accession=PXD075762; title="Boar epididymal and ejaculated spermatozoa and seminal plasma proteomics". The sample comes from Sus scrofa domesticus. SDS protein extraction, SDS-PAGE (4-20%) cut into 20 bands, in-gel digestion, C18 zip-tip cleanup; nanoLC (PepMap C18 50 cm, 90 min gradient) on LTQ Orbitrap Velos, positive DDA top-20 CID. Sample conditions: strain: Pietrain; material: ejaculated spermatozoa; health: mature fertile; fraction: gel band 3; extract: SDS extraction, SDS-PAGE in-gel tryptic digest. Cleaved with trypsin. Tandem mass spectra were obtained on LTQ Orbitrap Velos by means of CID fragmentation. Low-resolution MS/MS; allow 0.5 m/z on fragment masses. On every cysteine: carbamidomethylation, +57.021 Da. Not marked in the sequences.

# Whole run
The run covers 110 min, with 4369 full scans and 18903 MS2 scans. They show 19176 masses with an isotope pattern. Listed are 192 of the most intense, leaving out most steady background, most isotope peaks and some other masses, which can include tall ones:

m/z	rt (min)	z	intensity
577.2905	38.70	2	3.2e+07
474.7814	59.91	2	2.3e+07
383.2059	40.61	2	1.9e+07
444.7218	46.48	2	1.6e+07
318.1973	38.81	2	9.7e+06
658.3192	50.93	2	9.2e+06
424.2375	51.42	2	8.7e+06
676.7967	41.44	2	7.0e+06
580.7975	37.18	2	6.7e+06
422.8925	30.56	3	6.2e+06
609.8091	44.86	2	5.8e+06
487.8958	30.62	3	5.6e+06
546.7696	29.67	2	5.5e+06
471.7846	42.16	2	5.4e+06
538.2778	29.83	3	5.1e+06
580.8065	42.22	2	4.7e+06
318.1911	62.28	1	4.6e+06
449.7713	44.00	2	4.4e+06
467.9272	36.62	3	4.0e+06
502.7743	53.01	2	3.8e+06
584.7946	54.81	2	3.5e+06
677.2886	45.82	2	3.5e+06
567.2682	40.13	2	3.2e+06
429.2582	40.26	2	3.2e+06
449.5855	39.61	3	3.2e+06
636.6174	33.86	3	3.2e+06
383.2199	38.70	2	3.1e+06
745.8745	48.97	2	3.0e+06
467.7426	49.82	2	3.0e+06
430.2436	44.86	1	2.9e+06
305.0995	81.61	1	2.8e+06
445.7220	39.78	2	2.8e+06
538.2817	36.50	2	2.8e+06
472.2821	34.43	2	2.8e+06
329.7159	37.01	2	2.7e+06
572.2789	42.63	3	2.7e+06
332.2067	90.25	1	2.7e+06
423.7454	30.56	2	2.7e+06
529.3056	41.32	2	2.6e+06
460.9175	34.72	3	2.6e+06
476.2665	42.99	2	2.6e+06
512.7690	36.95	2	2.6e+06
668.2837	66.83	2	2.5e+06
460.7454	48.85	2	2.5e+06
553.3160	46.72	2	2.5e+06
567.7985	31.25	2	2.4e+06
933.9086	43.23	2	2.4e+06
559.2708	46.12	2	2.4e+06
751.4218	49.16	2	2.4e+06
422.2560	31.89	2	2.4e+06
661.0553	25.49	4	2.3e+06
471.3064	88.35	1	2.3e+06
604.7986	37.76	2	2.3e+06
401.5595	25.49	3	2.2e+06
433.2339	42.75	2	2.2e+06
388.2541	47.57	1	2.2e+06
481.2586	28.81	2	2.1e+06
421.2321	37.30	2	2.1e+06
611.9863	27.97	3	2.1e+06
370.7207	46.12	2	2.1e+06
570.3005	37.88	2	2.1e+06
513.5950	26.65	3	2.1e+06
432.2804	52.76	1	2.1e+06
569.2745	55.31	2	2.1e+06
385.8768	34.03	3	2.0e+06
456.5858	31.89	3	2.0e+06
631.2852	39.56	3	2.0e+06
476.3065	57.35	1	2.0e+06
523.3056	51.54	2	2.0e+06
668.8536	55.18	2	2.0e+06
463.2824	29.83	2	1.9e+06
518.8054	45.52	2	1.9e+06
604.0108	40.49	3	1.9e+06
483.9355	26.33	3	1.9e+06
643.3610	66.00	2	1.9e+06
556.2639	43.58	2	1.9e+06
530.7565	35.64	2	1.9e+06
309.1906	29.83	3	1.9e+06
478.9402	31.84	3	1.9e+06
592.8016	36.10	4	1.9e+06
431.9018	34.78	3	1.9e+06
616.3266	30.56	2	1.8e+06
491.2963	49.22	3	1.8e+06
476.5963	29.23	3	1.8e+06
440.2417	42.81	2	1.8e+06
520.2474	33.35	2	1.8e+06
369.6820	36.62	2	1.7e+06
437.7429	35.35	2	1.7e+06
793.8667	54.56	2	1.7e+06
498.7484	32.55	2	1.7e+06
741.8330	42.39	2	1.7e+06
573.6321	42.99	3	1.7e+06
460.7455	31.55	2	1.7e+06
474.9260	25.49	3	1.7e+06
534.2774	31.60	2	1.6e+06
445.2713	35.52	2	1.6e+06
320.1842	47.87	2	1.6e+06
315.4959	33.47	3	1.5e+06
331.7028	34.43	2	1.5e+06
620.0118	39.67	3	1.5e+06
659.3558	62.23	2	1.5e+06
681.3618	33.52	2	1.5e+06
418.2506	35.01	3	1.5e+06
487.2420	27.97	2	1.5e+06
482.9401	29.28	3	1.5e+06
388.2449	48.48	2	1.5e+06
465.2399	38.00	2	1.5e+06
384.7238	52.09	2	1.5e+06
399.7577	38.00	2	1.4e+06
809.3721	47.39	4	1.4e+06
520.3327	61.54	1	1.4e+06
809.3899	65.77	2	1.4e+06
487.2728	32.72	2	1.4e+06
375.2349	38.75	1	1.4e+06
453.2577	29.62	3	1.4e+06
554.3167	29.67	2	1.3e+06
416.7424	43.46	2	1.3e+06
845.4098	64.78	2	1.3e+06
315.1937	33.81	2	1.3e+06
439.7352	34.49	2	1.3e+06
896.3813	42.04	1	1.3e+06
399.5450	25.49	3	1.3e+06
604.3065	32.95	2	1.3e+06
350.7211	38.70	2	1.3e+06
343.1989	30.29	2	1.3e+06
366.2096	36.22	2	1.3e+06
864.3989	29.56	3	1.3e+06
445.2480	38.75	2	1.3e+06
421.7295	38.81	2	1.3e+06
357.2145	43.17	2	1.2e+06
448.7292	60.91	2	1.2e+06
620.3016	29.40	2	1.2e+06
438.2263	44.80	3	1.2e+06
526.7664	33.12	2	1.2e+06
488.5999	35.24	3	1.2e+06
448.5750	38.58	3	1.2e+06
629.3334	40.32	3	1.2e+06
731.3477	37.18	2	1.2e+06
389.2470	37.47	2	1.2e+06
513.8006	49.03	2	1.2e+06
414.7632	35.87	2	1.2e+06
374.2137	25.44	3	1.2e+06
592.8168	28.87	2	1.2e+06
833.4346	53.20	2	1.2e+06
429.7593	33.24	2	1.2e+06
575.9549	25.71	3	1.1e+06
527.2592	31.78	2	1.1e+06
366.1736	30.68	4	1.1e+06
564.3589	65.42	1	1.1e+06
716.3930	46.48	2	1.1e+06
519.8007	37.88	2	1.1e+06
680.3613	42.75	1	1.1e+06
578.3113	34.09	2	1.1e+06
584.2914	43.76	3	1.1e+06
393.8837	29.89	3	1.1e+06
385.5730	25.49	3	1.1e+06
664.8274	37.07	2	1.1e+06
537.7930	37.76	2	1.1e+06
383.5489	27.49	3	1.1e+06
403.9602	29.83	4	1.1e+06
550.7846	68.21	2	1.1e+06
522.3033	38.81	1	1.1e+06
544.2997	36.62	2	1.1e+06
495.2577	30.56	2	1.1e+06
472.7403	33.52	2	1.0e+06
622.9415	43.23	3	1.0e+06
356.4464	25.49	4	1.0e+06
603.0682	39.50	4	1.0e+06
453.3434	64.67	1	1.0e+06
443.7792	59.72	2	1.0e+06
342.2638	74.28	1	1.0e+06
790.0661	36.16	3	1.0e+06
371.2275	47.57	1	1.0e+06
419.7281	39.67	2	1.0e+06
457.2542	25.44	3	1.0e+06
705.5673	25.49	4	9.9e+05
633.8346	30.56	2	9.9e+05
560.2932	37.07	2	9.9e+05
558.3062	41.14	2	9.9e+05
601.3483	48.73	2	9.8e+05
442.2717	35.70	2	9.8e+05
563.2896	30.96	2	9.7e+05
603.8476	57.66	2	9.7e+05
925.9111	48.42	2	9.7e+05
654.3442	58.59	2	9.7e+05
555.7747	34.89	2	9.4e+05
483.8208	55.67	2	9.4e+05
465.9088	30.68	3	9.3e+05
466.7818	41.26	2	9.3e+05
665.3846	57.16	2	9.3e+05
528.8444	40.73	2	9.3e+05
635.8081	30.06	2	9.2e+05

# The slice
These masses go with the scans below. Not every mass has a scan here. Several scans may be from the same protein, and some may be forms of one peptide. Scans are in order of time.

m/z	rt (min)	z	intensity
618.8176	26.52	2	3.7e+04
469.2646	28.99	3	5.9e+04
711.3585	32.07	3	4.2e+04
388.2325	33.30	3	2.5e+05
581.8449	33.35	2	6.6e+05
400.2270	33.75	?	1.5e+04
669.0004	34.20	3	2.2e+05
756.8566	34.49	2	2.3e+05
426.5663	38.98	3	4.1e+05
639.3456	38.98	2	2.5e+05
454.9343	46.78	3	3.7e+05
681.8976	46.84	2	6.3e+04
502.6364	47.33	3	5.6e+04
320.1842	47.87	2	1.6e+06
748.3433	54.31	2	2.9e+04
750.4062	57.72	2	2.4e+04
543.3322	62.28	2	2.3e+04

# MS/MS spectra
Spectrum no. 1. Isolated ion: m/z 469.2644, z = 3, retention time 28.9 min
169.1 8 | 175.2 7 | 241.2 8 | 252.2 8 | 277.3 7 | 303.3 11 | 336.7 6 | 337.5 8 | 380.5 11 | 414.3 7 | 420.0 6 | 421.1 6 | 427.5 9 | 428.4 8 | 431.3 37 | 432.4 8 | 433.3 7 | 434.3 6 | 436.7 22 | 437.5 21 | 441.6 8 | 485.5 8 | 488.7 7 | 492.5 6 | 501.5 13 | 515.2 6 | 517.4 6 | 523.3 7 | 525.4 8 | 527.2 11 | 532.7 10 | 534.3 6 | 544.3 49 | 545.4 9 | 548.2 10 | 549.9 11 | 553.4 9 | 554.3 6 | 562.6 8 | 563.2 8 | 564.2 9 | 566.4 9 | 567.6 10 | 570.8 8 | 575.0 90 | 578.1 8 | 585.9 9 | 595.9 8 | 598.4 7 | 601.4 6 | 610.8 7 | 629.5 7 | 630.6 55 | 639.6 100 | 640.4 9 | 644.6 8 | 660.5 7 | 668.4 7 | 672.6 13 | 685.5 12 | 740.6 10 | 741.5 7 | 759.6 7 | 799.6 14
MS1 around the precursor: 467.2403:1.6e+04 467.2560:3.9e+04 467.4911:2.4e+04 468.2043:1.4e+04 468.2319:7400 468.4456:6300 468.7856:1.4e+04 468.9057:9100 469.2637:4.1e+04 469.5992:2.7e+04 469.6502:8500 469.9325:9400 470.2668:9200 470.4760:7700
Match: KEFELSKLQQR
Match confidence: secure
Protein: Lon protease homolog, mitochondrial (LONP1, A0A8D1J7Z7)
Interpreted peaks:
169.1 8 (?) | 175.2 7 (y1) | 241.2 8 (b2-NH3) | 252.2 8 (?) | 277.3 7 (?) | 303.3 11 (y2) | 336.7 6 (?) | 337.5 8 (?) | 380.5 11 (y6^2) | 414.3 7 (y3-NH3) | 420.0 6 (?) | 421.1 6 (?) | 427.5 9 (?) | 428.4 8 (?) | 431.3 37 (y3) | 432.4 8 (y3+i) | 433.3 7 (?) | 434.3 6 (?) | 436.7 22 (y7^2) | 437.5 21 (?) | 441.6 8 (?) | 485.5 8 (?) | 488.7 7 (?) | 492.5 6 (?) | 501.5 13 (y8^2) | 515.2 6 (?) | 517.4 6 (b4-NH3) | 523.3 7 (?) | 525.4 8 (?) | 527.2 11 (?) | 532.7 10 (?) | 534.3 6 (b4) | 544.3 49 (y4) | 545.4 9 (y4+i) | 548.2 10 (?) | 549.9 11 (?) | 553.4 9 (?) | 554.3 6 (?) | 562.6 8 (?) | 563.2 8 (?) | 564.2 9 (?) | 566.4 9 (?) | 567.6 10 (?) | 570.8 8 (?) | 575.0 90 (y9^2) | 578.1 8 (?) | 585.9 9 (?) | 595.9 8 (?) | 598.4 7 (?) | 601.4 6 (?) | 610.8 7 (?) | 629.5 7 (?) | 630.6 55 (y10-H2O^2) | 639.6 100 (y10^2) | 640.4 9 (?) | 644.6 8 (?) | 660.5 7 (?) | 668.4 7 (?) | 672.6 13 (y5) | 685.5 12 (?) | 740.6 10 (?) | 741.5 7 (?) | 759.6 7 (y6) | 799.6 14 (?)

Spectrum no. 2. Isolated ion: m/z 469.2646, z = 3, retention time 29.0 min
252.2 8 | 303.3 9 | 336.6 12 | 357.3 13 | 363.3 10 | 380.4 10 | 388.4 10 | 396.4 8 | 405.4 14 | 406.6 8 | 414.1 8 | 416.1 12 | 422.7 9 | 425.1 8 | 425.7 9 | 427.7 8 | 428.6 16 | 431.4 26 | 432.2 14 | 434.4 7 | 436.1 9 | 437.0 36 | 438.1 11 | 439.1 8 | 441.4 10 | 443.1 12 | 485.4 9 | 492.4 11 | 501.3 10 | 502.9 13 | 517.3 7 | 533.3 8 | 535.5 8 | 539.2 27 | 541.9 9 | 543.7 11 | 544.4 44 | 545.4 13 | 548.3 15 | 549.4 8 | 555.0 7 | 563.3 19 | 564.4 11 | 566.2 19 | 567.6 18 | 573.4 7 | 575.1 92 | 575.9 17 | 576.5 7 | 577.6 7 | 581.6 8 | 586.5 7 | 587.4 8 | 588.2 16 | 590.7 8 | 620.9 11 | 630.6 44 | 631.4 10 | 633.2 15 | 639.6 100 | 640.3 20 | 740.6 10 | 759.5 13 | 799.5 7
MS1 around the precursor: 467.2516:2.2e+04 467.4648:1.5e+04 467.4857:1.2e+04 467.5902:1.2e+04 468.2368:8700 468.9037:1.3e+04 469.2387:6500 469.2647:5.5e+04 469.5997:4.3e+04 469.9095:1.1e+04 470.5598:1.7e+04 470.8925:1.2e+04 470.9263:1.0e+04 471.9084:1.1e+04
The same precursor as scan 1 and at about the same time. Shared peaks include scan 1's y3, y4, y6, y6^2, y7^2, y8^2, y9^2 and y10^2.
Match: KEFELSKLQQR
Match confidence: secure
Protein: Lon protease homolog, mitochondrial (LONP1, A0A8D1J7Z7)
Interpreted peaks:
252.2 8 (?) | 303.3 9 (y2) | 336.6 12 (?) | 357.3 13 (?) | 363.3 10 (?) | 380.4 10 (y6^2) | 388.4 10 (?) | 396.4 8 (?) | 405.4 14 (b3) | 406.6 8 (?) | 414.1 8 (?) | 416.1 12 (?) | 422.7 9 (?) | 425.1 8 (?) | 425.7 9 (?) | 427.7 8 (?) | 428.6 16 (?) | 431.4 26 (y3) | 432.2 14 (?) | 434.4 7 (?) | 436.1 9 (?) | 437.0 36 (y7^2) | 438.1 11 (?) | 439.1 8 (?) | 441.4 10 (?) | 443.1 12 (?) | 485.4 9 (?) | 492.4 11 (?) | 501.3 10 (y8^2) | 502.9 13 (?) | 517.3 7 (b4-NH3) | 533.3 8 (?) | 535.5 8 (?) | 539.2 27 (?) | 541.9 9 (?) | 543.7 11 (?) | 544.4 44 (y4) | 545.4 13 (y4+i) | 548.3 15 (?) | 549.4 8 (?) | 555.0 7 (?) | 563.3 19 (?) | 564.4 11 (?) | 566.2 19 (?) | 567.6 18 (?) | 573.4 7 (?) | 575.1 92 (y9^2) | 575.9 17 (?) | 576.5 7 (?) | 577.6 7 (?) | 581.6 8 (?) | 586.5 7 (?) | 587.4 8 (?) | 588.2 16 (?) | 590.7 8 (?) | 620.9 11 (?) | 630.6 44 (y10-H2O^2) | 631.4 10 (?) | 633.2 15 (?) | 639.6 100 (y10^2) | 640.3 20 (?) | 740.6 10 (?) | 759.5 13 (y6) | 799.5 7 (?)

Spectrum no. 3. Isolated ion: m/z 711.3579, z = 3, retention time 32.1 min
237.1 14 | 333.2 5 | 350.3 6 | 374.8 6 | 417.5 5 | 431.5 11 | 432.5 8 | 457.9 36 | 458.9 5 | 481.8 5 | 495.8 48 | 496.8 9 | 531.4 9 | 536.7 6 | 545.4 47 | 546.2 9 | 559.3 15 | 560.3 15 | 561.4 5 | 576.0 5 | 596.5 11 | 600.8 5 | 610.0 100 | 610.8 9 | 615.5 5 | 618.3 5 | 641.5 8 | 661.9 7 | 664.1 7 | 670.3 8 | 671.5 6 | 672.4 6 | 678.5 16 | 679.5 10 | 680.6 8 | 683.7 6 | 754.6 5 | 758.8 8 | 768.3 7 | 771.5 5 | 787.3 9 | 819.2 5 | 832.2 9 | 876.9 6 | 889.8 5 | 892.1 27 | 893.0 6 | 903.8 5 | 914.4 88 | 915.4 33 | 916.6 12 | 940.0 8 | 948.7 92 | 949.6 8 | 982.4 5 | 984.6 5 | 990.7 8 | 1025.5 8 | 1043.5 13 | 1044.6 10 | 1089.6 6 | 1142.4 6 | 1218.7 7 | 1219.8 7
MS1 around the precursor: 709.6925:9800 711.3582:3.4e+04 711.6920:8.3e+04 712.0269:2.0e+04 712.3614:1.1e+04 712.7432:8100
Match: VHINRQLEVEPEEPEGEK
Match confidence: secure
Protein: Lon protease homolog, mitochondrial (LONP1, A0A8D1J7Z7)
Interpreted peaks:
237.1 14 (b2) | 333.2 5 (y3) | 350.3 6 (b3) | 374.8 6 (b6^2) | 417.5 5 (?) | 431.5 11 (b7^2) | 432.5 8 (?) | 457.9 36 (y8^2) | 458.9 5 (?) | 481.8 5 (?) | 495.8 48 (b8^2) | 496.8 9 (?) | 531.4 9 (?) | 536.7 6 (?) | 545.4 47 (b9^2) | 546.2 9 (?) | 559.3 15 (y5) | 560.3 15 (?) | 561.4 5 (?) | 576.0 5 (?) | 596.5 11 (?) | 600.8 5 (?) | 610.0 100 (b10^2) | 610.8 9 (?) | 615.5 5 (?) | 618.3 5 (?) | 641.5 8 (?) | 661.9 7 (?) | 664.1 7 (?) | 670.3 8 (y6-H2O) | 671.5 6 (?) | 672.4 6 (?) | 678.5 16 (y17^3) | 679.5 10 (?) | 680.6 8 (?) | 683.7 6 (?) | 754.6 5 (?) | 758.8 8 (?) | 768.3 7 (?) | 771.5 5 (?) | 787.3 9 (b13^2) | 819.2 5 (?) | 832.2 9 (?) | 876.9 6 (?) | 889.8 5 (?) | 892.1 27 (?) | 893.0 6 (?) | 903.8 5 (?) | 914.4 88 (y8) | 915.4 33 (y8+i) | 916.6 12 (?) | 940.0 8 (?) | 948.7 92 (y16^2) | 949.6 8 (?) | 982.4 5 (?) | 984.6 5 (?) | 990.7 8 (b8) | 1025.5 8 (y9-H2O) | 1043.5 13 (y9) | 1044.6 10 (y9+i) | 1089.6 6 (b9) | 1142.4 6 (y10) | 1218.7 7 (b10) | 1219.8 7 (?)

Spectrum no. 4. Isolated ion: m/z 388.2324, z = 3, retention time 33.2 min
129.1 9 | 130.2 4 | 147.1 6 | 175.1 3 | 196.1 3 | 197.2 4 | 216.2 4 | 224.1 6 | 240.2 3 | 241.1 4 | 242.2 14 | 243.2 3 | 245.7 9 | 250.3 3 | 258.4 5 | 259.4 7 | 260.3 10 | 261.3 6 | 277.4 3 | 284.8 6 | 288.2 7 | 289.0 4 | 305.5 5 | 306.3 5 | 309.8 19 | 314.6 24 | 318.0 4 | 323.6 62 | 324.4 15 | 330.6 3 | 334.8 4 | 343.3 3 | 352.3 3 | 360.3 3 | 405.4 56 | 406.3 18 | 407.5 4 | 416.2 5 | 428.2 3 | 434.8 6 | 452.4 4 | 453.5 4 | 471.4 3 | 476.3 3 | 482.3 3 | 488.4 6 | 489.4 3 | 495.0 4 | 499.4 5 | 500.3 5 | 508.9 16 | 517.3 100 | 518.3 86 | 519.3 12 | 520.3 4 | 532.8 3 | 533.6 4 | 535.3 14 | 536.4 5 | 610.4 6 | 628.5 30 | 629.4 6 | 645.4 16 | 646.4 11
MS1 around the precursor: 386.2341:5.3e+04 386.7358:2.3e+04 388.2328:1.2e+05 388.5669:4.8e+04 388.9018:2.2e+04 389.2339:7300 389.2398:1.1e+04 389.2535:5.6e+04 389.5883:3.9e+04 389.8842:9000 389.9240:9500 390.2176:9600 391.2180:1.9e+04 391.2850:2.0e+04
Match: KYLLQEQLK
Match confidence: secure
Protein: Lon protease homolog, mitochondrial (LONP1, A0A8D1J7Z7)
Interpreted peaks:
129.1 9 (y1-H2O) | 130.2 4 (?) | 147.1 6 (y1) | 175.1 3 (?) | 196.1 3 (?) | 197.2 4 (?) | 216.2 4 (?) | 224.1 6 (?) | 240.2 3 (?) | 241.1 4 (?) | 242.2 14 (y2-H2O) | 243.2 3 (?) | 245.7 9 (?) | 250.3 3 (?) | 258.4 5 (?) | 259.4 7 (?) | 260.3 10 (y2) | 261.3 6 (?) | 277.4 3 (?) | 284.8 6 (?) | 288.2 7 (?) | 289.0 4 (?) | 305.5 5 (?) | 306.3 5 (?) | 309.8 19 (?) | 314.6 24 (?) | 318.0 4 (?) | 323.6 62 (y5^2 or b5^2) | 324.4 15 (?) | 330.6 3 (?) | 334.8 4 (?) | 343.3 3 (?) | 352.3 3 (?) | 360.3 3 (?) | 405.4 56 (b3) | 406.3 18 (b3+i) | 407.5 4 (?) | 416.2 5 (?) | 428.2 3 (?) | 434.8 6 (?) | 452.4 4 (?) | 453.5 4 (?) | 471.4 3 (?) | 476.3 3 (?) | 482.3 3 (?) | 488.4 6 (?) | 489.4 3 (?) | 495.0 4 (?) | 499.4 5 (?) | 500.3 5 (?) | 508.9 16 (b8^2 or y8-H2O^2) | 517.3 100 (y4) | 518.3 86 (?) | 519.3 12 (?) | 520.3 4 (?) | 532.8 3 (?) | 533.6 4 (?) | 535.3 14 (?) | 536.4 5 (?) | 610.4 6 (?) | 628.5 30 (?) | 629.4 6 (?) | 645.4 16 (y5) | 646.4 11 (?)

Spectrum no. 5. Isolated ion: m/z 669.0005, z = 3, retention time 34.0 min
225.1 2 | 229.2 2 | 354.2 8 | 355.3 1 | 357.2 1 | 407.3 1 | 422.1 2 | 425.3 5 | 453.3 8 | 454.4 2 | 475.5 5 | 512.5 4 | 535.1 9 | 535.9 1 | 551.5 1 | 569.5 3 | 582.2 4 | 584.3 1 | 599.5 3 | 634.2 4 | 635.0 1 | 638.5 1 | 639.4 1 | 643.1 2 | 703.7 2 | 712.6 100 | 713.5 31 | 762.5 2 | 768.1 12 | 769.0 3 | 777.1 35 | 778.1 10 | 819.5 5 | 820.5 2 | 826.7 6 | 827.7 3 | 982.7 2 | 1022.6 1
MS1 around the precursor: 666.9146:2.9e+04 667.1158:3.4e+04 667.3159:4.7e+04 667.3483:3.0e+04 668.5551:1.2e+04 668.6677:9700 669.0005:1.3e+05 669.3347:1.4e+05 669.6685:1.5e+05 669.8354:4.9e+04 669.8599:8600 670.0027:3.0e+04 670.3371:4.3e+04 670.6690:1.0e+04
Match: (-17.03)-QLEVEPEEPEGEKQKPR
Match confidence: probable
Protein: Lon protease homolog, mitochondrial (LONP1, A0A8D1J7Z7)
Interpreted peaks:
225.1 2 (?) | 229.2 2 (?) | 354.2 8 (b3) | 355.3 1 (b3+i) | 357.2 1 (?) | 407.3 1 (?) | 422.1 2 (?) | 425.3 5 (a4) | 453.3 8 (b4) | 454.4 2 (b4+i) | 475.5 5 (y12^3) | 512.5 4 (?) | 535.1 9 (y9^2) | 535.9 1 (?) | 551.5 1 (?) | 569.5 3 (?) | 582.2 4 (?) | 584.3 1 (?) | 599.5 3 (y10^2) | 634.2 4 (?) | 635.0 1 (?) | 638.5 1 (?) | 639.4 1 (?) | 643.1 2 (?) | 703.7 2 (?) | 712.6 100 (y12^2) | 713.5 31 (?) | 762.5 2 (?) | 768.1 12 (y13-H2O^2) | 769.0 3 (?) | 777.1 35 (y13^2) | 778.1 10 (?) | 819.5 5 (?) | 820.5 2 (?) | 826.7 6 (y14^2) | 827.7 3 (?) | 982.7 2 (?) | 1022.6 1 (?)

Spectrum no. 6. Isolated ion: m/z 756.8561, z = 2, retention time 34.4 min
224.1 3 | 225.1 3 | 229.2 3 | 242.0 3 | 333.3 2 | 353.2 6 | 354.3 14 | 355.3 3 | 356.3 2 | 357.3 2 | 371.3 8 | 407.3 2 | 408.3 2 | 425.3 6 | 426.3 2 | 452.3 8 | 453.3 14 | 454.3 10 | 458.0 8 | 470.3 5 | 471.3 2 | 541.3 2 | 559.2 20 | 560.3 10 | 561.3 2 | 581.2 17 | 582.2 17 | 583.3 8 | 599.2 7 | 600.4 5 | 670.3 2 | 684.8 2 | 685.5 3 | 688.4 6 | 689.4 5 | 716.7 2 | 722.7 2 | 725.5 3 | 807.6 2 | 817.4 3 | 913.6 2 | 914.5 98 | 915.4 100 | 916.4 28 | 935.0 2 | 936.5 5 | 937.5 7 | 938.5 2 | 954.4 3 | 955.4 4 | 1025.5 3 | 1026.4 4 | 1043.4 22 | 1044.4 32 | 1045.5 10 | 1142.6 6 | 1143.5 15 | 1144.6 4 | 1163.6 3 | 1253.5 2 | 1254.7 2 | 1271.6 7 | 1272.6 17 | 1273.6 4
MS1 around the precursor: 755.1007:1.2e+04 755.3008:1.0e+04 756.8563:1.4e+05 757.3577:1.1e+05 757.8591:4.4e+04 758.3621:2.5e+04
Compared with scan 3, the neutral mass is about 619.35 Da lighter. Shared peaks include scan 3's y3, y5, y8, y9 and y10. Moved by the same mass: that scan's b8 to 371.3 (b3 here), b9 to 470.3 (b4 here), b10 to 599.2 (b5 here).
Match: QLEVEPEEPEGEK
Match confidence: secure
Protein: Lon protease homolog, mitochondrial (LONP1, A0A8D1J7Z7)
Interpreted peaks:
224.1 3 (b2-H2O) | 225.1 3 (b2-NH3) | 229.2 3 (?) | 242.0 3 (b2) | 333.3 2 (y3) | 353.2 6 (b3-H2O) | 354.3 14 (b3-NH3) | 355.3 3 (b3-NH3+i) | 356.3 2 (?) | 357.3 2 (?) | 371.3 8 (b3) | 407.3 2 (?) | 408.3 2 (?) | 425.3 6 (?) | 426.3 2 (?) | 452.3 8 (b4-H2O) | 453.3 14 (b4-NH3) | 454.3 10 (?) | 458.0 8 (?) | 470.3 5 (b4) | 471.3 2 (b4+i) | 541.3 2 (y5-H2O) | 559.2 20 (y5) | 560.3 10 (y5+i) | 561.3 2 (?) | 581.2 17 (b5-H2O) | 582.2 17 (b5-NH3) | 583.3 8 (b5-NH3+i) | 599.2 7 (b5) | 600.4 5 (?) | 670.3 2 (y6-H2O) | 684.8 2 (?) | 685.5 3 (?) | 688.4 6 (y6) | 689.4 5 (?) | 716.7 2 (?) | 722.7 2 (?) | 725.5 3 (?) | 807.6 2 (b7-H2O) | 817.4 3 (y7) | 913.6 2 (?) | 914.5 98 (y8) | 915.4 100 (?) | 916.4 28 (?) | 935.0 2 (?) | 936.5 5 (b8-H2O) | 937.5 7 (b8-NH3) | 938.5 2 (b8-NH3+i) | 954.4 3 (b8) | 955.4 4 (?) | 1025.5 3 (y9-H2O) | 1026.4 4 (y9-NH3) | 1043.4 22 (y9) | 1044.4 32 (?) | 1045.5 10 (?) | 1142.6 6 (y10) | 1143.5 15 (?) | 1144.6 4 (?) | 1163.6 3 (b10-NH3) | 1253.5 2 (y11-H2O) | 1254.7 2 (?) | 1271.6 7 (y11) | 1272.6 17 (?) | 1273.6 4 (?)

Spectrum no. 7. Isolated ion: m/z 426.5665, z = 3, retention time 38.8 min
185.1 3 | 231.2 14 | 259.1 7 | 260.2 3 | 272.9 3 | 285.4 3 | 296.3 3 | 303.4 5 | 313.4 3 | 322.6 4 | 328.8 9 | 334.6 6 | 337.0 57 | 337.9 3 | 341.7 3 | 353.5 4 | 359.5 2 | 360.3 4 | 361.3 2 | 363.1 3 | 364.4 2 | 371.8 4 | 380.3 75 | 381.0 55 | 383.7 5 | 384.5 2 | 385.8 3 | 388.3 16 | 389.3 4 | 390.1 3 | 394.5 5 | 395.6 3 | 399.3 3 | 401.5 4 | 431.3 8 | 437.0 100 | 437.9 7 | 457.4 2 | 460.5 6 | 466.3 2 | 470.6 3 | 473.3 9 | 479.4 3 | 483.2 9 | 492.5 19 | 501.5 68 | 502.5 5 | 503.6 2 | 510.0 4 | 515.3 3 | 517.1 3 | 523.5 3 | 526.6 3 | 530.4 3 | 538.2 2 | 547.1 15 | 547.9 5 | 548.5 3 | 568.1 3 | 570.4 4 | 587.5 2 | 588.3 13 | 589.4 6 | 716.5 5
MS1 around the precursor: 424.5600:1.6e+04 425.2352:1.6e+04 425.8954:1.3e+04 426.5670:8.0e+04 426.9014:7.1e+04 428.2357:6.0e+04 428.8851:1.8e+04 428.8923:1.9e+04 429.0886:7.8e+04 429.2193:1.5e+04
Against scan 1, this peptide measures about 128.09 Da lighter. Shared peaks include scan 1's y3, y6^2, y7^2 and y8^2.
Match: EFELSKLQQR
Match confidence: secure
Protein: Lon protease homolog, mitochondrial (LONP1, A0A8D1J7Z7)
Interpreted peaks:
185.1 3 (?) | 231.2 14 (?) | 259.1 7 (?) | 260.2 3 (?) | 272.9 3 (?) | 285.4 3 (?) | 296.3 3 (?) | 303.4 5 (?) | 313.4 3 (?) | 322.6 4 (?) | 328.8 9 (?) | 334.6 6 (?) | 337.0 57 (y5^2) | 337.9 3 (?) | 341.7 3 (?) | 353.5 4 (?) | 359.5 2 (?) | 360.3 4 (?) | 361.3 2 (?) | 363.1 3 (?) | 364.4 2 (?) | 371.8 4 (?) | 380.3 75 (y6^2) | 381.0 55 (?) | 383.7 5 (?) | 384.5 2 (?) | 385.8 3 (?) | 388.3 16 (b3-H2O) | 389.3 4 (b3-H2O+i) | 390.1 3 (?) | 394.5 5 (?) | 395.6 3 (?) | 399.3 3 (?) | 401.5 4 (?) | 431.3 8 (y3) | 437.0 100 (y7^2) | 437.9 7 (?) | 457.4 2 (?) | 460.5 6 (?) | 466.3 2 (?) | 470.6 3 (?) | 473.3 9 (?) | 479.4 3 (?) | 483.2 9 (?) | 492.5 19 (y8-H2O^2) | 501.5 68 (y8^2) | 502.5 5 (?) | 503.6 2 (?) | 510.0 4 (?) | 515.3 3 (?) | 517.1 3 (?) | 523.5 3 (?) | 526.6 3 (?) | 530.4 3 (?) | 538.2 2 (?) | 547.1 15 (?) | 547.9 5 (?) | 548.5 3 (?) | 568.1 3 (?) | 570.4 4 (?) | 587.5 2 (?) | 588.3 13 (b5-H2O) | 589.4 6 (b5-H2O+i) | 716.5 5 (?)

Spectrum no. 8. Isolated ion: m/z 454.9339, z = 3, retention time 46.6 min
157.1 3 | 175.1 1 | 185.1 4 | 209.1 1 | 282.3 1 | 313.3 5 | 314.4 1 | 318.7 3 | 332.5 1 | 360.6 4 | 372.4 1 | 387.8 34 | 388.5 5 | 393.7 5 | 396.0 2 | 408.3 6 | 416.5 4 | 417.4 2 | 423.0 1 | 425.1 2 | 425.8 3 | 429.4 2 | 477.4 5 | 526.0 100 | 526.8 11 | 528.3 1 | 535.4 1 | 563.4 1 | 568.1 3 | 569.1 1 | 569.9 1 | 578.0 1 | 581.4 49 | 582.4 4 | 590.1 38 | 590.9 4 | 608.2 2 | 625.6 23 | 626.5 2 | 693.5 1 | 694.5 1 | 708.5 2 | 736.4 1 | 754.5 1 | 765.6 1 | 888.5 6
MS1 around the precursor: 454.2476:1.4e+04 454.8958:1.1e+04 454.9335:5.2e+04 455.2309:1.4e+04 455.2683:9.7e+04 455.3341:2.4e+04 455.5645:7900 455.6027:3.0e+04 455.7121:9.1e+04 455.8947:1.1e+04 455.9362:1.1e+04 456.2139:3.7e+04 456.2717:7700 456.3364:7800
Match: LAQPYAGVFLKR
Match confidence: secure
Protein: Lon protease homolog, mitochondrial (LONP1, A0A8D1J7Z7)
Interpreted peaks:
157.1 3 (?) | 175.1 1 (?) | 185.1 4 (b2) | 209.1 1 (?) | 282.3 1 (?) | 313.3 5 (b3) | 314.4 1 (?) | 318.7 3 (y8^3) | 332.5 1 (?) | 360.6 4 (y6^2) | 372.4 1 (?) | 387.8 34 (?) | 388.5 5 (?) | 393.7 5 (?) | 396.0 2 (y7^2) | 408.3 6 (?) | 416.5 4 (y3) | 417.4 2 (?) | 423.0 1 (?) | 425.1 2 (?) | 425.8 3 (?) | 429.4 2 (?) | 477.4 5 (y8^2) | 526.0 100 (y9^2) | 526.8 11 (?) | 528.3 1 (?) | 535.4 1 (?) | 563.4 1 (?) | 568.1 3 (?) | 569.1 1 (?) | 569.9 1 (?) | 578.0 1 (?) | 581.4 49 (?) | 582.4 4 (?) | 590.1 38 (y10^2) | 590.9 4 (?) | 608.2 2 (?) | 625.6 23 (y11^2) | 626.5 2 (?) | 693.5 1 (?) | 694.5 1 (?) | 708.5 2 (?) | 736.4 1 (?) | 754.5 1 (?) | 765.6 1 (?) | 888.5 6 (?)

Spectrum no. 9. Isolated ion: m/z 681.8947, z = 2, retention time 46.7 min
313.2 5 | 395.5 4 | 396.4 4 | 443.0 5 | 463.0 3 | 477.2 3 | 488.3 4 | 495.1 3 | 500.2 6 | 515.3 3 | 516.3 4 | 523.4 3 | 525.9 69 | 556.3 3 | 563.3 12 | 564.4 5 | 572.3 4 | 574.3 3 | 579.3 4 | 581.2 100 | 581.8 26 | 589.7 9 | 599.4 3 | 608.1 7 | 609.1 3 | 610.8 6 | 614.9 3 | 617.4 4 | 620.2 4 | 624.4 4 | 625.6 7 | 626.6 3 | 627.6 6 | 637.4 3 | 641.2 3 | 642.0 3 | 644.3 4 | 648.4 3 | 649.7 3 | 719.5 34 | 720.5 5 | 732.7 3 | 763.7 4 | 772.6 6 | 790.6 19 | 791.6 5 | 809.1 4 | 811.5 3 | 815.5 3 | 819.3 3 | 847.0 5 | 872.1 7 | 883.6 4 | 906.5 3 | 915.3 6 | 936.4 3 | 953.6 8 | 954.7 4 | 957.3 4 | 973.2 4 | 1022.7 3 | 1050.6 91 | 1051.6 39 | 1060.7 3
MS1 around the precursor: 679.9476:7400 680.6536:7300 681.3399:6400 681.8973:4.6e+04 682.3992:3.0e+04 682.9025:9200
Same neutral mass as scan 8, at another charge and at about the same time. The peaks in common include scan 8's b3, y9^2 and y10^2.
Match: LAQPYAGVFLKR
Match confidence: probable
Protein: Lon protease homolog, mitochondrial (LONP1, A0A8D1J7Z7)
Interpreted peaks:
313.2 5 (b3) | 395.5 4 (?) | 396.4 4 (?) | 443.0 5 (?) | 463.0 3 (?) | 477.2 3 (?) | 488.3 4 (?) | 495.1 3 (?) | 500.2 6 (?) | 515.3 3 (?) | 516.3 4 (?) | 523.4 3 (?) | 525.9 69 (y9^2) | 556.3 3 (b5-NH3) | 563.3 12 (y4) | 564.4 5 (y4+i) | 572.3 4 (?) | 574.3 3 (?) | 579.3 4 (?) | 581.2 100 (?) | 581.8 26 (?) | 589.7 9 (y10^2) | 599.4 3 (?) | 608.1 7 (?) | 609.1 3 (?) | 610.8 6 (?) | 614.9 3 (?) | 617.4 4 (?) | 620.2 4 (?) | 624.4 4 (?) | 625.6 7 (?) | 626.6 3 (?) | 627.6 6 (?) | 637.4 3 (?) | 641.2 3 (?) | 642.0 3 (?) | 644.3 4 (?) | 648.4 3 (?) | 649.7 3 (?) | 719.5 34 (y6) | 720.5 5 (y6+i) | 732.7 3 (?) | 763.7 4 (?) | 772.6 6 (?) | 790.6 19 (y7) | 791.6 5 (y7+i) | 809.1 4 (?) | 811.5 3 (?) | 815.5 3 (?) | 819.3 3 (?) | 847.0 5 (?) | 872.1 7 (?) | 883.6 4 (?) | 906.5 3 (?) | 915.3 6 (?) | 936.4 3 (?) | 953.6 8 (y8) | 954.7 4 (y8+i) | 957.3 4 (?) | 973.2 4 (?) | 1022.7 3 (?) | 1050.6 91 (y9) | 1051.6 39 (y9+i) | 1060.7 3 (b10)

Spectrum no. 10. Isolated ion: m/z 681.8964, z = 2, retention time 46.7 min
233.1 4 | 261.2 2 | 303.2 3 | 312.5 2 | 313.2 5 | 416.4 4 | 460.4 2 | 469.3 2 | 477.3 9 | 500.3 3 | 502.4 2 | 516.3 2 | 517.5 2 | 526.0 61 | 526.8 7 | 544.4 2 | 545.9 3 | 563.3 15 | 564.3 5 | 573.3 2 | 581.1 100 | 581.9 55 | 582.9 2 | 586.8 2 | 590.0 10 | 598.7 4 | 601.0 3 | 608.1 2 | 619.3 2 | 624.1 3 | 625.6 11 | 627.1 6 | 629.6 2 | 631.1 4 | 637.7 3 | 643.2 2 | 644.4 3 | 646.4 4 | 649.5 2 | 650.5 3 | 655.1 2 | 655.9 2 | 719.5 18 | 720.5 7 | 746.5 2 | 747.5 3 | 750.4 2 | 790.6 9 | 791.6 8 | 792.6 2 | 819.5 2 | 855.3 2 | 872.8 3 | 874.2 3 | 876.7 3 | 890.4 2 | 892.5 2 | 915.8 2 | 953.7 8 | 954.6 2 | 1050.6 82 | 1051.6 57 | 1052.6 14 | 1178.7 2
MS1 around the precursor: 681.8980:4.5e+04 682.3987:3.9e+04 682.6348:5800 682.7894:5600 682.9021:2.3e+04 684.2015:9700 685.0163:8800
Same neutral mass as scan 8, in a different charge state and at about the same time. Shared peaks include that scan's b3, y3, y8^2, y9^2, y10^2 and y11^2.
Match: LAQPYAGVFLKR
Match confidence: secure
Protein: Lon protease homolog, mitochondrial (LONP1, A0A8D1J7Z7)
Interpreted peaks:
233.1 4 (?) | 261.2 2 (?) | 303.2 3 (y2) | 312.5 2 (?) | 313.2 5 (b3) | 416.4 4 (y3) | 460.4 2 (?) | 469.3 2 (?) | 477.3 9 (y8^2) | 500.3 3 (?) | 502.4 2 (?) | 516.3 2 (?) | 517.5 2 (?) | 526.0 61 (y9^2) | 526.8 7 (?) | 544.4 2 (?) | 545.9 3 (?) | 563.3 15 (y4) | 564.3 5 (y4+i) | 573.3 2 (b5) | 581.1 100 (?) | 581.9 55 (?) | 582.9 2 (?) | 586.8 2 (?) | 590.0 10 (y10^2) | 598.7 4 (?) | 601.0 3 (?) | 608.1 2 (?) | 619.3 2 (?) | 624.1 3 (?) | 625.6 11 (y11^2) | 627.1 6 (?) | 629.6 2 (?) | 631.1 4 (?) | 637.7 3 (?) | 643.2 2 (?) | 644.4 3 (b6) | 646.4 4 (?) | 649.5 2 (?) | 650.5 3 (?) | 655.1 2 (?) | 655.9 2 (?) | 719.5 18 (y6) | 720.5 7 (y6+i) | 746.5 2 (?) | 747.5 3 (?) | 750.4 2 (?) | 790.6 9 (y7) | 791.6 8 (?) | 792.6 2 (?) | 819.5 2 (?) | 855.3 2 (?) | 872.8 3 (?) | 874.2 3 (?) | 876.7 3 (?) | 890.4 2 (?) | 892.5 2 (?) | 915.8 2 (?) | 953.7 8 (y8) | 954.6 2 (y8+i) | 1050.6 82 (y9) | 1051.6 57 (y9+i) | 1052.6 14 (?) | 1178.7 2 (?)

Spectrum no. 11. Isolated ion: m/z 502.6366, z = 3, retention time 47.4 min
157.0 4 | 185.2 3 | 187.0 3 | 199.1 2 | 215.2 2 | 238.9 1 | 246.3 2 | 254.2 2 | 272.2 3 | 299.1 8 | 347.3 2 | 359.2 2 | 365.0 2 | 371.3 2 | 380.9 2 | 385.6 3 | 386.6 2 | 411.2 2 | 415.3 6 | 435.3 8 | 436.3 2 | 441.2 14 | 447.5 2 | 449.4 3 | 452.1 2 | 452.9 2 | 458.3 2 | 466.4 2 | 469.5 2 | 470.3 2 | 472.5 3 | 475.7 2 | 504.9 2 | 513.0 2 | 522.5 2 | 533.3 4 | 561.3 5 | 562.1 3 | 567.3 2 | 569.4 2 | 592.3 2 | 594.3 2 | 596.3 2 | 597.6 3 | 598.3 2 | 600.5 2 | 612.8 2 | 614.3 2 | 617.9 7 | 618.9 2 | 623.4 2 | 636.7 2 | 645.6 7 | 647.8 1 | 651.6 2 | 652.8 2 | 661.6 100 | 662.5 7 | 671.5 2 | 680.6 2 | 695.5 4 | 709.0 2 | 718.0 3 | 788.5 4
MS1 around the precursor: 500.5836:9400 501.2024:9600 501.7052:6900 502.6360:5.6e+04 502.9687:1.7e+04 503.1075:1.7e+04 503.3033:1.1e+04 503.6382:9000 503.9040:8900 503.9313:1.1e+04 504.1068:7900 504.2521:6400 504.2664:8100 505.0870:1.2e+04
Match: ALSLLKKEFELSK
Match confidence: secure
Protein: Lon protease homolog, mitochondrial (LONP1, A0A8D1J7Z7)
Interpreted peaks:
157.0 4 (?) | 185.2 3 (b2) | 187.0 3 (?) | 199.1 2 (?) | 215.2 2 (?) | 238.9 1 (?) | 246.3 2 (?) | 254.2 2 (?) | 272.2 3 (b3) | 299.1 8 (?) | 347.3 2 (y3) | 359.2 2 (?) | 365.0 2 (?) | 371.3 2 (?) | 380.9 2 (?) | 385.6 3 (?) | 386.6 2 (?) | 411.2 2 (?) | 415.3 6 (?) | 435.3 8 (y11-H2O^3) | 436.3 2 (?) | 441.2 14 (y7^2) | 447.5 2 (?) | 449.4 3 (?) | 452.1 2 (?) | 452.9 2 (?) | 458.3 2 (?) | 466.4 2 (?) | 469.5 2 (?) | 470.3 2 (?) | 472.5 3 (?) | 475.7 2 (?) | 504.9 2 (?) | 513.0 2 (?) | 522.5 2 (?) | 533.3 4 (?) | 561.3 5 (?) | 562.1 3 (?) | 567.3 2 (?) | 569.4 2 (?) | 592.3 2 (?) | 594.3 2 (?) | 596.3 2 (?) | 597.6 3 (?) | 598.3 2 (?) | 600.5 2 (?) | 612.8 2 (?) | 614.3 2 (?) | 617.9 7 (y10^2) | 618.9 2 (?) | 623.4 2 (y5) | 636.7 2 (?) | 645.6 7 (?) | 647.8 1 (?) | 651.6 2 (?) | 652.8 2 (?) | 661.6 100 (y11^2) | 662.5 7 (?) | 671.5 2 (?) | 680.6 2 (b12^2) | 695.5 4 (?) | 709.0 2 (?) | 718.0 3 (y12^2) | 788.5 4 (?)

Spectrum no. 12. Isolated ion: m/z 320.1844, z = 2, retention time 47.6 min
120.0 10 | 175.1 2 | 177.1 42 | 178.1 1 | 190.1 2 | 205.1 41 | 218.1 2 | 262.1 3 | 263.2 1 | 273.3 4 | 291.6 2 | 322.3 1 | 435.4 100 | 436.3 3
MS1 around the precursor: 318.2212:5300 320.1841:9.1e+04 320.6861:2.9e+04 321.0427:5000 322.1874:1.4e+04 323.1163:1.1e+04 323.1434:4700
Match: none found

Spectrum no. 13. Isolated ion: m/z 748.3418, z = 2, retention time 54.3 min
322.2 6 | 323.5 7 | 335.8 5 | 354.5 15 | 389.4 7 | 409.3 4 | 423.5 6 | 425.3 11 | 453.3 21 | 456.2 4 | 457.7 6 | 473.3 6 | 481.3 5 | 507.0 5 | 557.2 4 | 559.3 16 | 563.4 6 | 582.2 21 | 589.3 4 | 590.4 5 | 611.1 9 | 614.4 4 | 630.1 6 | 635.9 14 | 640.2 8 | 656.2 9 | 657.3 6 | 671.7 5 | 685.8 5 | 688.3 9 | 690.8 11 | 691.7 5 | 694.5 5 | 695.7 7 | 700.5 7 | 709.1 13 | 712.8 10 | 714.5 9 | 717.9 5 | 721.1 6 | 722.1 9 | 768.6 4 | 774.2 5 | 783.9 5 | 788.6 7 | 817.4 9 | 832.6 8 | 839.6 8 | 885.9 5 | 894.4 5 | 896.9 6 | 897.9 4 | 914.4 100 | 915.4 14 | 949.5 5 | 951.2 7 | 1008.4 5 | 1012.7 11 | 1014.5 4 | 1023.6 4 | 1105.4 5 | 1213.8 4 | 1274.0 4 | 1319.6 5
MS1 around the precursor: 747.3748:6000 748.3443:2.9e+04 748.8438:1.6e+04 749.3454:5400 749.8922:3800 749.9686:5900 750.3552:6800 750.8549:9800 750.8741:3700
Against scan 6, this peptide measures about 17.03 Da lighter. Recurring here: that scan's y5, y6, y7 and y8. Moved by the same mass: that scan's b4 to 453.3, b5 to 582.2.
Match: (-17.03)-QLEVEPEEPEGEK
Match confidence: secure
Protein: Lon protease homolog, mitochondrial (LONP1, A0A8D1J7Z7)
Interpreted peaks:
322.2 6 (?) | 323.5 7 (?) | 335.8 5 (?) | 354.5 15 (?) | 389.4 7 (?) | 409.3 4 (y7^2) | 423.5 6 (?) | 425.3 11 (a4) | 453.3 21 (b4) | 456.2 4 (?) | 457.7 6 (y8^2) | 473.3 6 (?) | 481.3 5 (?) | 507.0 5 (?) | 557.2 4 (?) | 559.3 16 (y5) | 563.4 6 (?) | 582.2 21 (b5) | 589.3 4 (?) | 590.4 5 (?) | 611.1 9 (?) | 614.4 4 (?) | 630.1 6 (?) | 635.9 14 (?) | 640.2 8 (?) | 656.2 9 (?) | 657.3 6 (?) | 671.7 5 (?) | 685.8 5 (?) | 688.3 9 (y6) | 690.8 11 (?) | 691.7 5 (?) | 694.5 5 (?) | 695.7 7 (?) | 700.5 7 (?) | 709.1 13 (?) | 712.8 10 (?) | 714.5 9 (?) | 717.9 5 (?) | 721.1 6 (?) | 722.1 9 (?) | 768.6 4 (?) | 774.2 5 (?) | 783.9 5 (?) | 788.6 7 (?) | 817.4 9 (y7) | 832.6 8 (?) | 839.6 8 (?) | 885.9 5 (?) | 894.4 5 (?) | 896.9 6 (?) | 897.9 4 (?) | 914.4 100 (y8) | 915.4 14 (y8+i) | 949.5 5 (?) | 951.2 7 (?) | 1008.4 5 (?) | 1012.7 11 (?) | 1014.5 4 (?) | 1023.6 4 (?) | 1105.4 5 (?) | 1213.8 4 (?) | 1274.0 4 (?) | 1319.6 5 (?)

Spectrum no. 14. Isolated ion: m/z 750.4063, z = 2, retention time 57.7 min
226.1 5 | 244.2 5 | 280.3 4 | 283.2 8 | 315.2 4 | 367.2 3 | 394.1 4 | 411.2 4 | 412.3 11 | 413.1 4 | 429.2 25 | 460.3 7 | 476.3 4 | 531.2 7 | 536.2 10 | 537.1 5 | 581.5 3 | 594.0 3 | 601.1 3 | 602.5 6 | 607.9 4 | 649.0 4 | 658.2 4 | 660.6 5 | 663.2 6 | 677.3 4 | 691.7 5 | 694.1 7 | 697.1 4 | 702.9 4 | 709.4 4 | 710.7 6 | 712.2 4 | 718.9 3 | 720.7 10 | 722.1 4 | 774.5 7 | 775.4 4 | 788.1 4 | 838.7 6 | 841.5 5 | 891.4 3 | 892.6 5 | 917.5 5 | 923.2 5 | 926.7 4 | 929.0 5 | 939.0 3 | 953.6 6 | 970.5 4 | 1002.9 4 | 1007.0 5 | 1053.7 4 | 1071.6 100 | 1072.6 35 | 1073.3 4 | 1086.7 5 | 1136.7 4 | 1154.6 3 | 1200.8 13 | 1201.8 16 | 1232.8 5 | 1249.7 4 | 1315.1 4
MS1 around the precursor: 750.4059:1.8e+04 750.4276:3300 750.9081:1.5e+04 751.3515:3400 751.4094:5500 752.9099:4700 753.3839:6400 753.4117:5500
Match: NANEPSLNSIILSK
Match confidence: probable
Protein: Catsper channel auxiliary subunit epsilon (CATSPERE, A0A4X1T3V8)
Interpreted peaks:
226.1 5 (?) | 244.2 5 (?) | 280.3 4 (?) | 283.2 8 (b3-NH3) | 315.2 4 (?) | 367.2 3 (?) | 394.1 4 (?) | 411.2 4 (b4-H2O) | 412.3 11 (b4-NH3) | 413.1 4 (b4-NH3+i) | 429.2 25 (b4) | 460.3 7 (y4) | 476.3 4 (?) | 531.2 7 (?) | 536.2 10 (y10^2) | 537.1 5 (?) | 581.5 3 (?) | 594.0 3 (?) | 601.1 3 (?) | 602.5 6 (?) | 607.9 4 (?) | 649.0 4 (?) | 658.2 4 (?) | 660.6 5 (y6) | 663.2 6 (?) | 677.3 4 (?) | 691.7 5 (?) | 694.1 7 (?) | 697.1 4 (?) | 702.9 4 (?) | 709.4 4 (b7-NH3) | 710.7 6 (?) | 712.2 4 (?) | 718.9 3 (?) | 720.7 10 (?) | 722.1 4 (?) | 774.5 7 (y7) | 775.4 4 (y7+i) | 788.1 4 (?) | 838.7 6 (?) | 841.5 5 (?) | 891.4 3 (?) | 892.6 5 (?) | 917.5 5 (?) | 923.2 5 (?) | 926.7 4 (?) | 929.0 5 (?) | 939.0 3 (?) | 953.6 6 (?) | 970.5 4 (?) | 1002.9 4 (?) | 1007.0 5 (?) | 1053.7 4 (y10-H2O) | 1071.6 100 (y10) | 1072.6 35 (y10+i) | 1073.3 4 (?) | 1086.7 5 (?) | 1136.7 4 (b11-NH3) | 1154.6 3 (?) | 1200.8 13 (y11) | 1201.8 16 (?) | 1232.8 5 (?) | 1249.7 4 (b12-NH3) | 1315.1 4 (?)

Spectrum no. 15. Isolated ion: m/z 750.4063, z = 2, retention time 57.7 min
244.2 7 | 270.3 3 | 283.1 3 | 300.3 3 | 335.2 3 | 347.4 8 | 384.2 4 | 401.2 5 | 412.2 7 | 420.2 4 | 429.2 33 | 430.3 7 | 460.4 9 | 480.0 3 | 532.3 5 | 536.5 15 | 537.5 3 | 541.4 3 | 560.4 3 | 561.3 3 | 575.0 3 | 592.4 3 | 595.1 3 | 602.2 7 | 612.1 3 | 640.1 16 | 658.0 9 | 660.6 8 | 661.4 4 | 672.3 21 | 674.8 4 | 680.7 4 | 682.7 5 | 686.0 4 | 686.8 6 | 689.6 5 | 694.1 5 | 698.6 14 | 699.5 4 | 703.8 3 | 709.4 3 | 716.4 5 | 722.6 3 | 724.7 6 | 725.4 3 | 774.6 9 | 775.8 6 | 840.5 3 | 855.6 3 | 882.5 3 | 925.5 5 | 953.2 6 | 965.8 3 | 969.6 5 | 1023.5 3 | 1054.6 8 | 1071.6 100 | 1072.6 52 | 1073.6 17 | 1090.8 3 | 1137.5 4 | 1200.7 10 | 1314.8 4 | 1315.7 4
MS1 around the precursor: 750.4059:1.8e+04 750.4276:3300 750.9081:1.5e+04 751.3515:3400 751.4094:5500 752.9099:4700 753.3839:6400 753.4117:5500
Same precursor as scan 14 and at about the same time. Recurring here: that scan's b4, y4, y6, y7, y10, y10^2 and y11.
Match: NANEPSLNSIILSK
Match confidence: secure
Protein: Catsper channel auxiliary subunit epsilon (CATSPERE, A0A4X1T3V8)
Interpreted peaks:
244.2 7 (?) | 270.3 3 (?) | 283.1 3 (b3-NH3) | 300.3 3 (b3) | 335.2 3 (?) | 347.4 8 (y3) | 384.2 4 (?) | 401.2 5 (a4) | 412.2 7 (b4-NH3) | 420.2 4 (?) | 429.2 33 (b4) | 430.3 7 (b4+i) | 460.4 9 (y4) | 480.0 3 (?) | 532.3 5 (?) | 536.5 15 (y10^2) | 537.5 3 (?) | 541.4 3 (?) | 560.4 3 (?) | 561.3 3 (?) | 575.0 3 (?) | 592.4 3 (?) | 595.1 3 (?) | 602.2 7 (?) | 612.1 3 (?) | 640.1 16 (?) | 658.0 9 (y12^2) | 660.6 8 (y6) | 661.4 4 (?) | 672.3 21 (?) | 674.8 4 (?) | 680.7 4 (?) | 682.7 5 (?) | 686.0 4 (?) | 686.8 6 (?) | 689.6 5 (?) | 694.1 5 (?) | 698.6 14 (?) | 699.5 4 (?) | 703.8 3 (?) | 709.4 3 (b7-NH3) | 716.4 5 (?) | 722.6 3 (?) | 724.7 6 (?) | 725.4 3 (?) | 774.6 9 (y7) | 775.8 6 (y7+i) | 840.5 3 (b8) | 855.6 3 (?) | 882.5 3 (?) | 925.5 5 (?) | 953.2 6 (?) | 965.8 3 (?) | 969.6 5 (?) | 1023.5 3 (b10-NH3) | 1054.6 8 (y10-NH3) | 1071.6 100 (y10) | 1072.6 52 (y10+i) | 1073.6 17 (?) | 1090.8 3 (?) | 1137.5 4 (?) | 1200.7 10 (y11) | 1314.8 4 (y12) | 1315.7 4 (?)

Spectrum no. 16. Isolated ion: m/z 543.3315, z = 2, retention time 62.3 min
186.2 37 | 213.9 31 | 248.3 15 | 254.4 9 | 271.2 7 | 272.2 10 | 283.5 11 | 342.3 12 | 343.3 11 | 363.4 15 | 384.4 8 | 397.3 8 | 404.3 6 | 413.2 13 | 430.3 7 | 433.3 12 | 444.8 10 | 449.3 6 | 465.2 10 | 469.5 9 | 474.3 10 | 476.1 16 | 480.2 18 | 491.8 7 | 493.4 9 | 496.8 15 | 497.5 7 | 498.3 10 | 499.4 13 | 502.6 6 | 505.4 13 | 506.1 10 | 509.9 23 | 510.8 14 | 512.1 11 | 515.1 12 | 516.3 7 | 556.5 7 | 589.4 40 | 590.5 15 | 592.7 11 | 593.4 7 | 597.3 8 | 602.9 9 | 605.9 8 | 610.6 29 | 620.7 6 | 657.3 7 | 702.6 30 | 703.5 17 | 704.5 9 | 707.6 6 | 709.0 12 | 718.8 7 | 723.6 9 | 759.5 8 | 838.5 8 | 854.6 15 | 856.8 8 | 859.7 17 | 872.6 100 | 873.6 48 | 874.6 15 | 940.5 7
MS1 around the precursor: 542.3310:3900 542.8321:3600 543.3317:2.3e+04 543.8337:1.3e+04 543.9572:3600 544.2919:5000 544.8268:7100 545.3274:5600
Match: NVGLLLIDTK
Match confidence: secure
Protein: Dynein axonemal heavy chain 6 (DNAH6, A0A5G2R780)
Interpreted peaks:
186.2 37 (a2) | 213.9 31 (b2) | 248.3 15 (y2) | 254.4 9 (b3-NH3) | 271.2 7 (b3) | 272.2 10 (?) | 283.5 11 (?) | 342.3 12 (?) | 343.3 11 (?) | 363.4 15 (y3) | 384.4 8 (b4) | 397.3 8 (?) | 404.3 6 (?) | 413.2 13 (?) | 430.3 7 (?) | 433.3 12 (?) | 444.8 10 (?) | 449.3 6 (?) | 465.2 10 (?) | 469.5 9 (?) | 474.3 10 (?) | 476.1 16 (y4) | 480.2 18 (?) | 491.8 7 (?) | 493.4 9 (?) | 496.8 15 (?) | 497.5 7 (b5) | 498.3 10 (?) | 499.4 13 (?) | 502.6 6 (?) | 505.4 13 (?) | 506.1 10 (?) | 509.9 23 (?) | 510.8 14 (?) | 512.1 11 (?) | 515.1 12 (?) | 516.3 7 (?) | 556.5 7 (?) | 589.4 40 (y5) | 590.5 15 (y5+i) | 592.7 11 (?) | 593.4 7 (b6-NH3) | 597.3 8 (?) | 602.9 9 (?) | 605.9 8 (?) | 610.6 29 (b6) | 620.7 6 (?) | 657.3 7 (?) | 702.6 30 (y6) | 703.5 17 (y6+i) | 704.5 9 (?) | 707.6 6 (?) | 709.0 12 (?) | 718.8 7 (?) | 723.6 9 (b7) | 759.5 8 (?) | 838.5 8 (b8) | 854.6 15 (y8-H2O) | 856.8 8 (?) | 859.7 17 (?) | 872.6 100 (y8) | 873.6 48 (y8+i) | 874.6 15 (?) | 940.5 7 (?)

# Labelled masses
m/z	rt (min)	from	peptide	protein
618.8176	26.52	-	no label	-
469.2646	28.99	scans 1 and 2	KEFELSKLQQR	LONP1
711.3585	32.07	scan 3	VHINRQLEVEPEEPEGEK	LONP1
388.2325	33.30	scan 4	KYLLQEQLK	LONP1
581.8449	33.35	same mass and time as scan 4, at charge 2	KYLLQEQLK	LONP1
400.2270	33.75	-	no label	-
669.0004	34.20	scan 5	(-17.03)-QLEVEPEEPEGEKQKPR	LONP1
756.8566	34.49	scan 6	QLEVEPEEPEGEK	LONP1
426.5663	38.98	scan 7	EFELSKLQQR	LONP1
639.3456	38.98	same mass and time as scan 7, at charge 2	EFELSKLQQR	LONP1
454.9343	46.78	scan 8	LAQPYAGVFLKR	LONP1
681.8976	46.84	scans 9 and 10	LAQPYAGVFLKR	LONP1
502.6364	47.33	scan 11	ALSLLKKEFELSK	LONP1
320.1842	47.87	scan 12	no label	-
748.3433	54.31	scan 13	(-17.03)-QLEVEPEEPEGEK	LONP1
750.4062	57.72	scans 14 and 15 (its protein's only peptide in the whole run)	NANEPSLNSIILSK	CATSPERE (rests on one peptide)
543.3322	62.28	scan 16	NVGLLLIDTK	DNAH6

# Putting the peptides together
- Scans 1, 2, 3, 4, 5, 6, 7, 8, 9, 10, 11 and 13: 8 peptides of Lon protease homolog, mitochondrial (LONP1, A0A8D1J7Z7). These scans cover residues 160-171, 215-236, 362-378 and 393-401 of its 987 residues.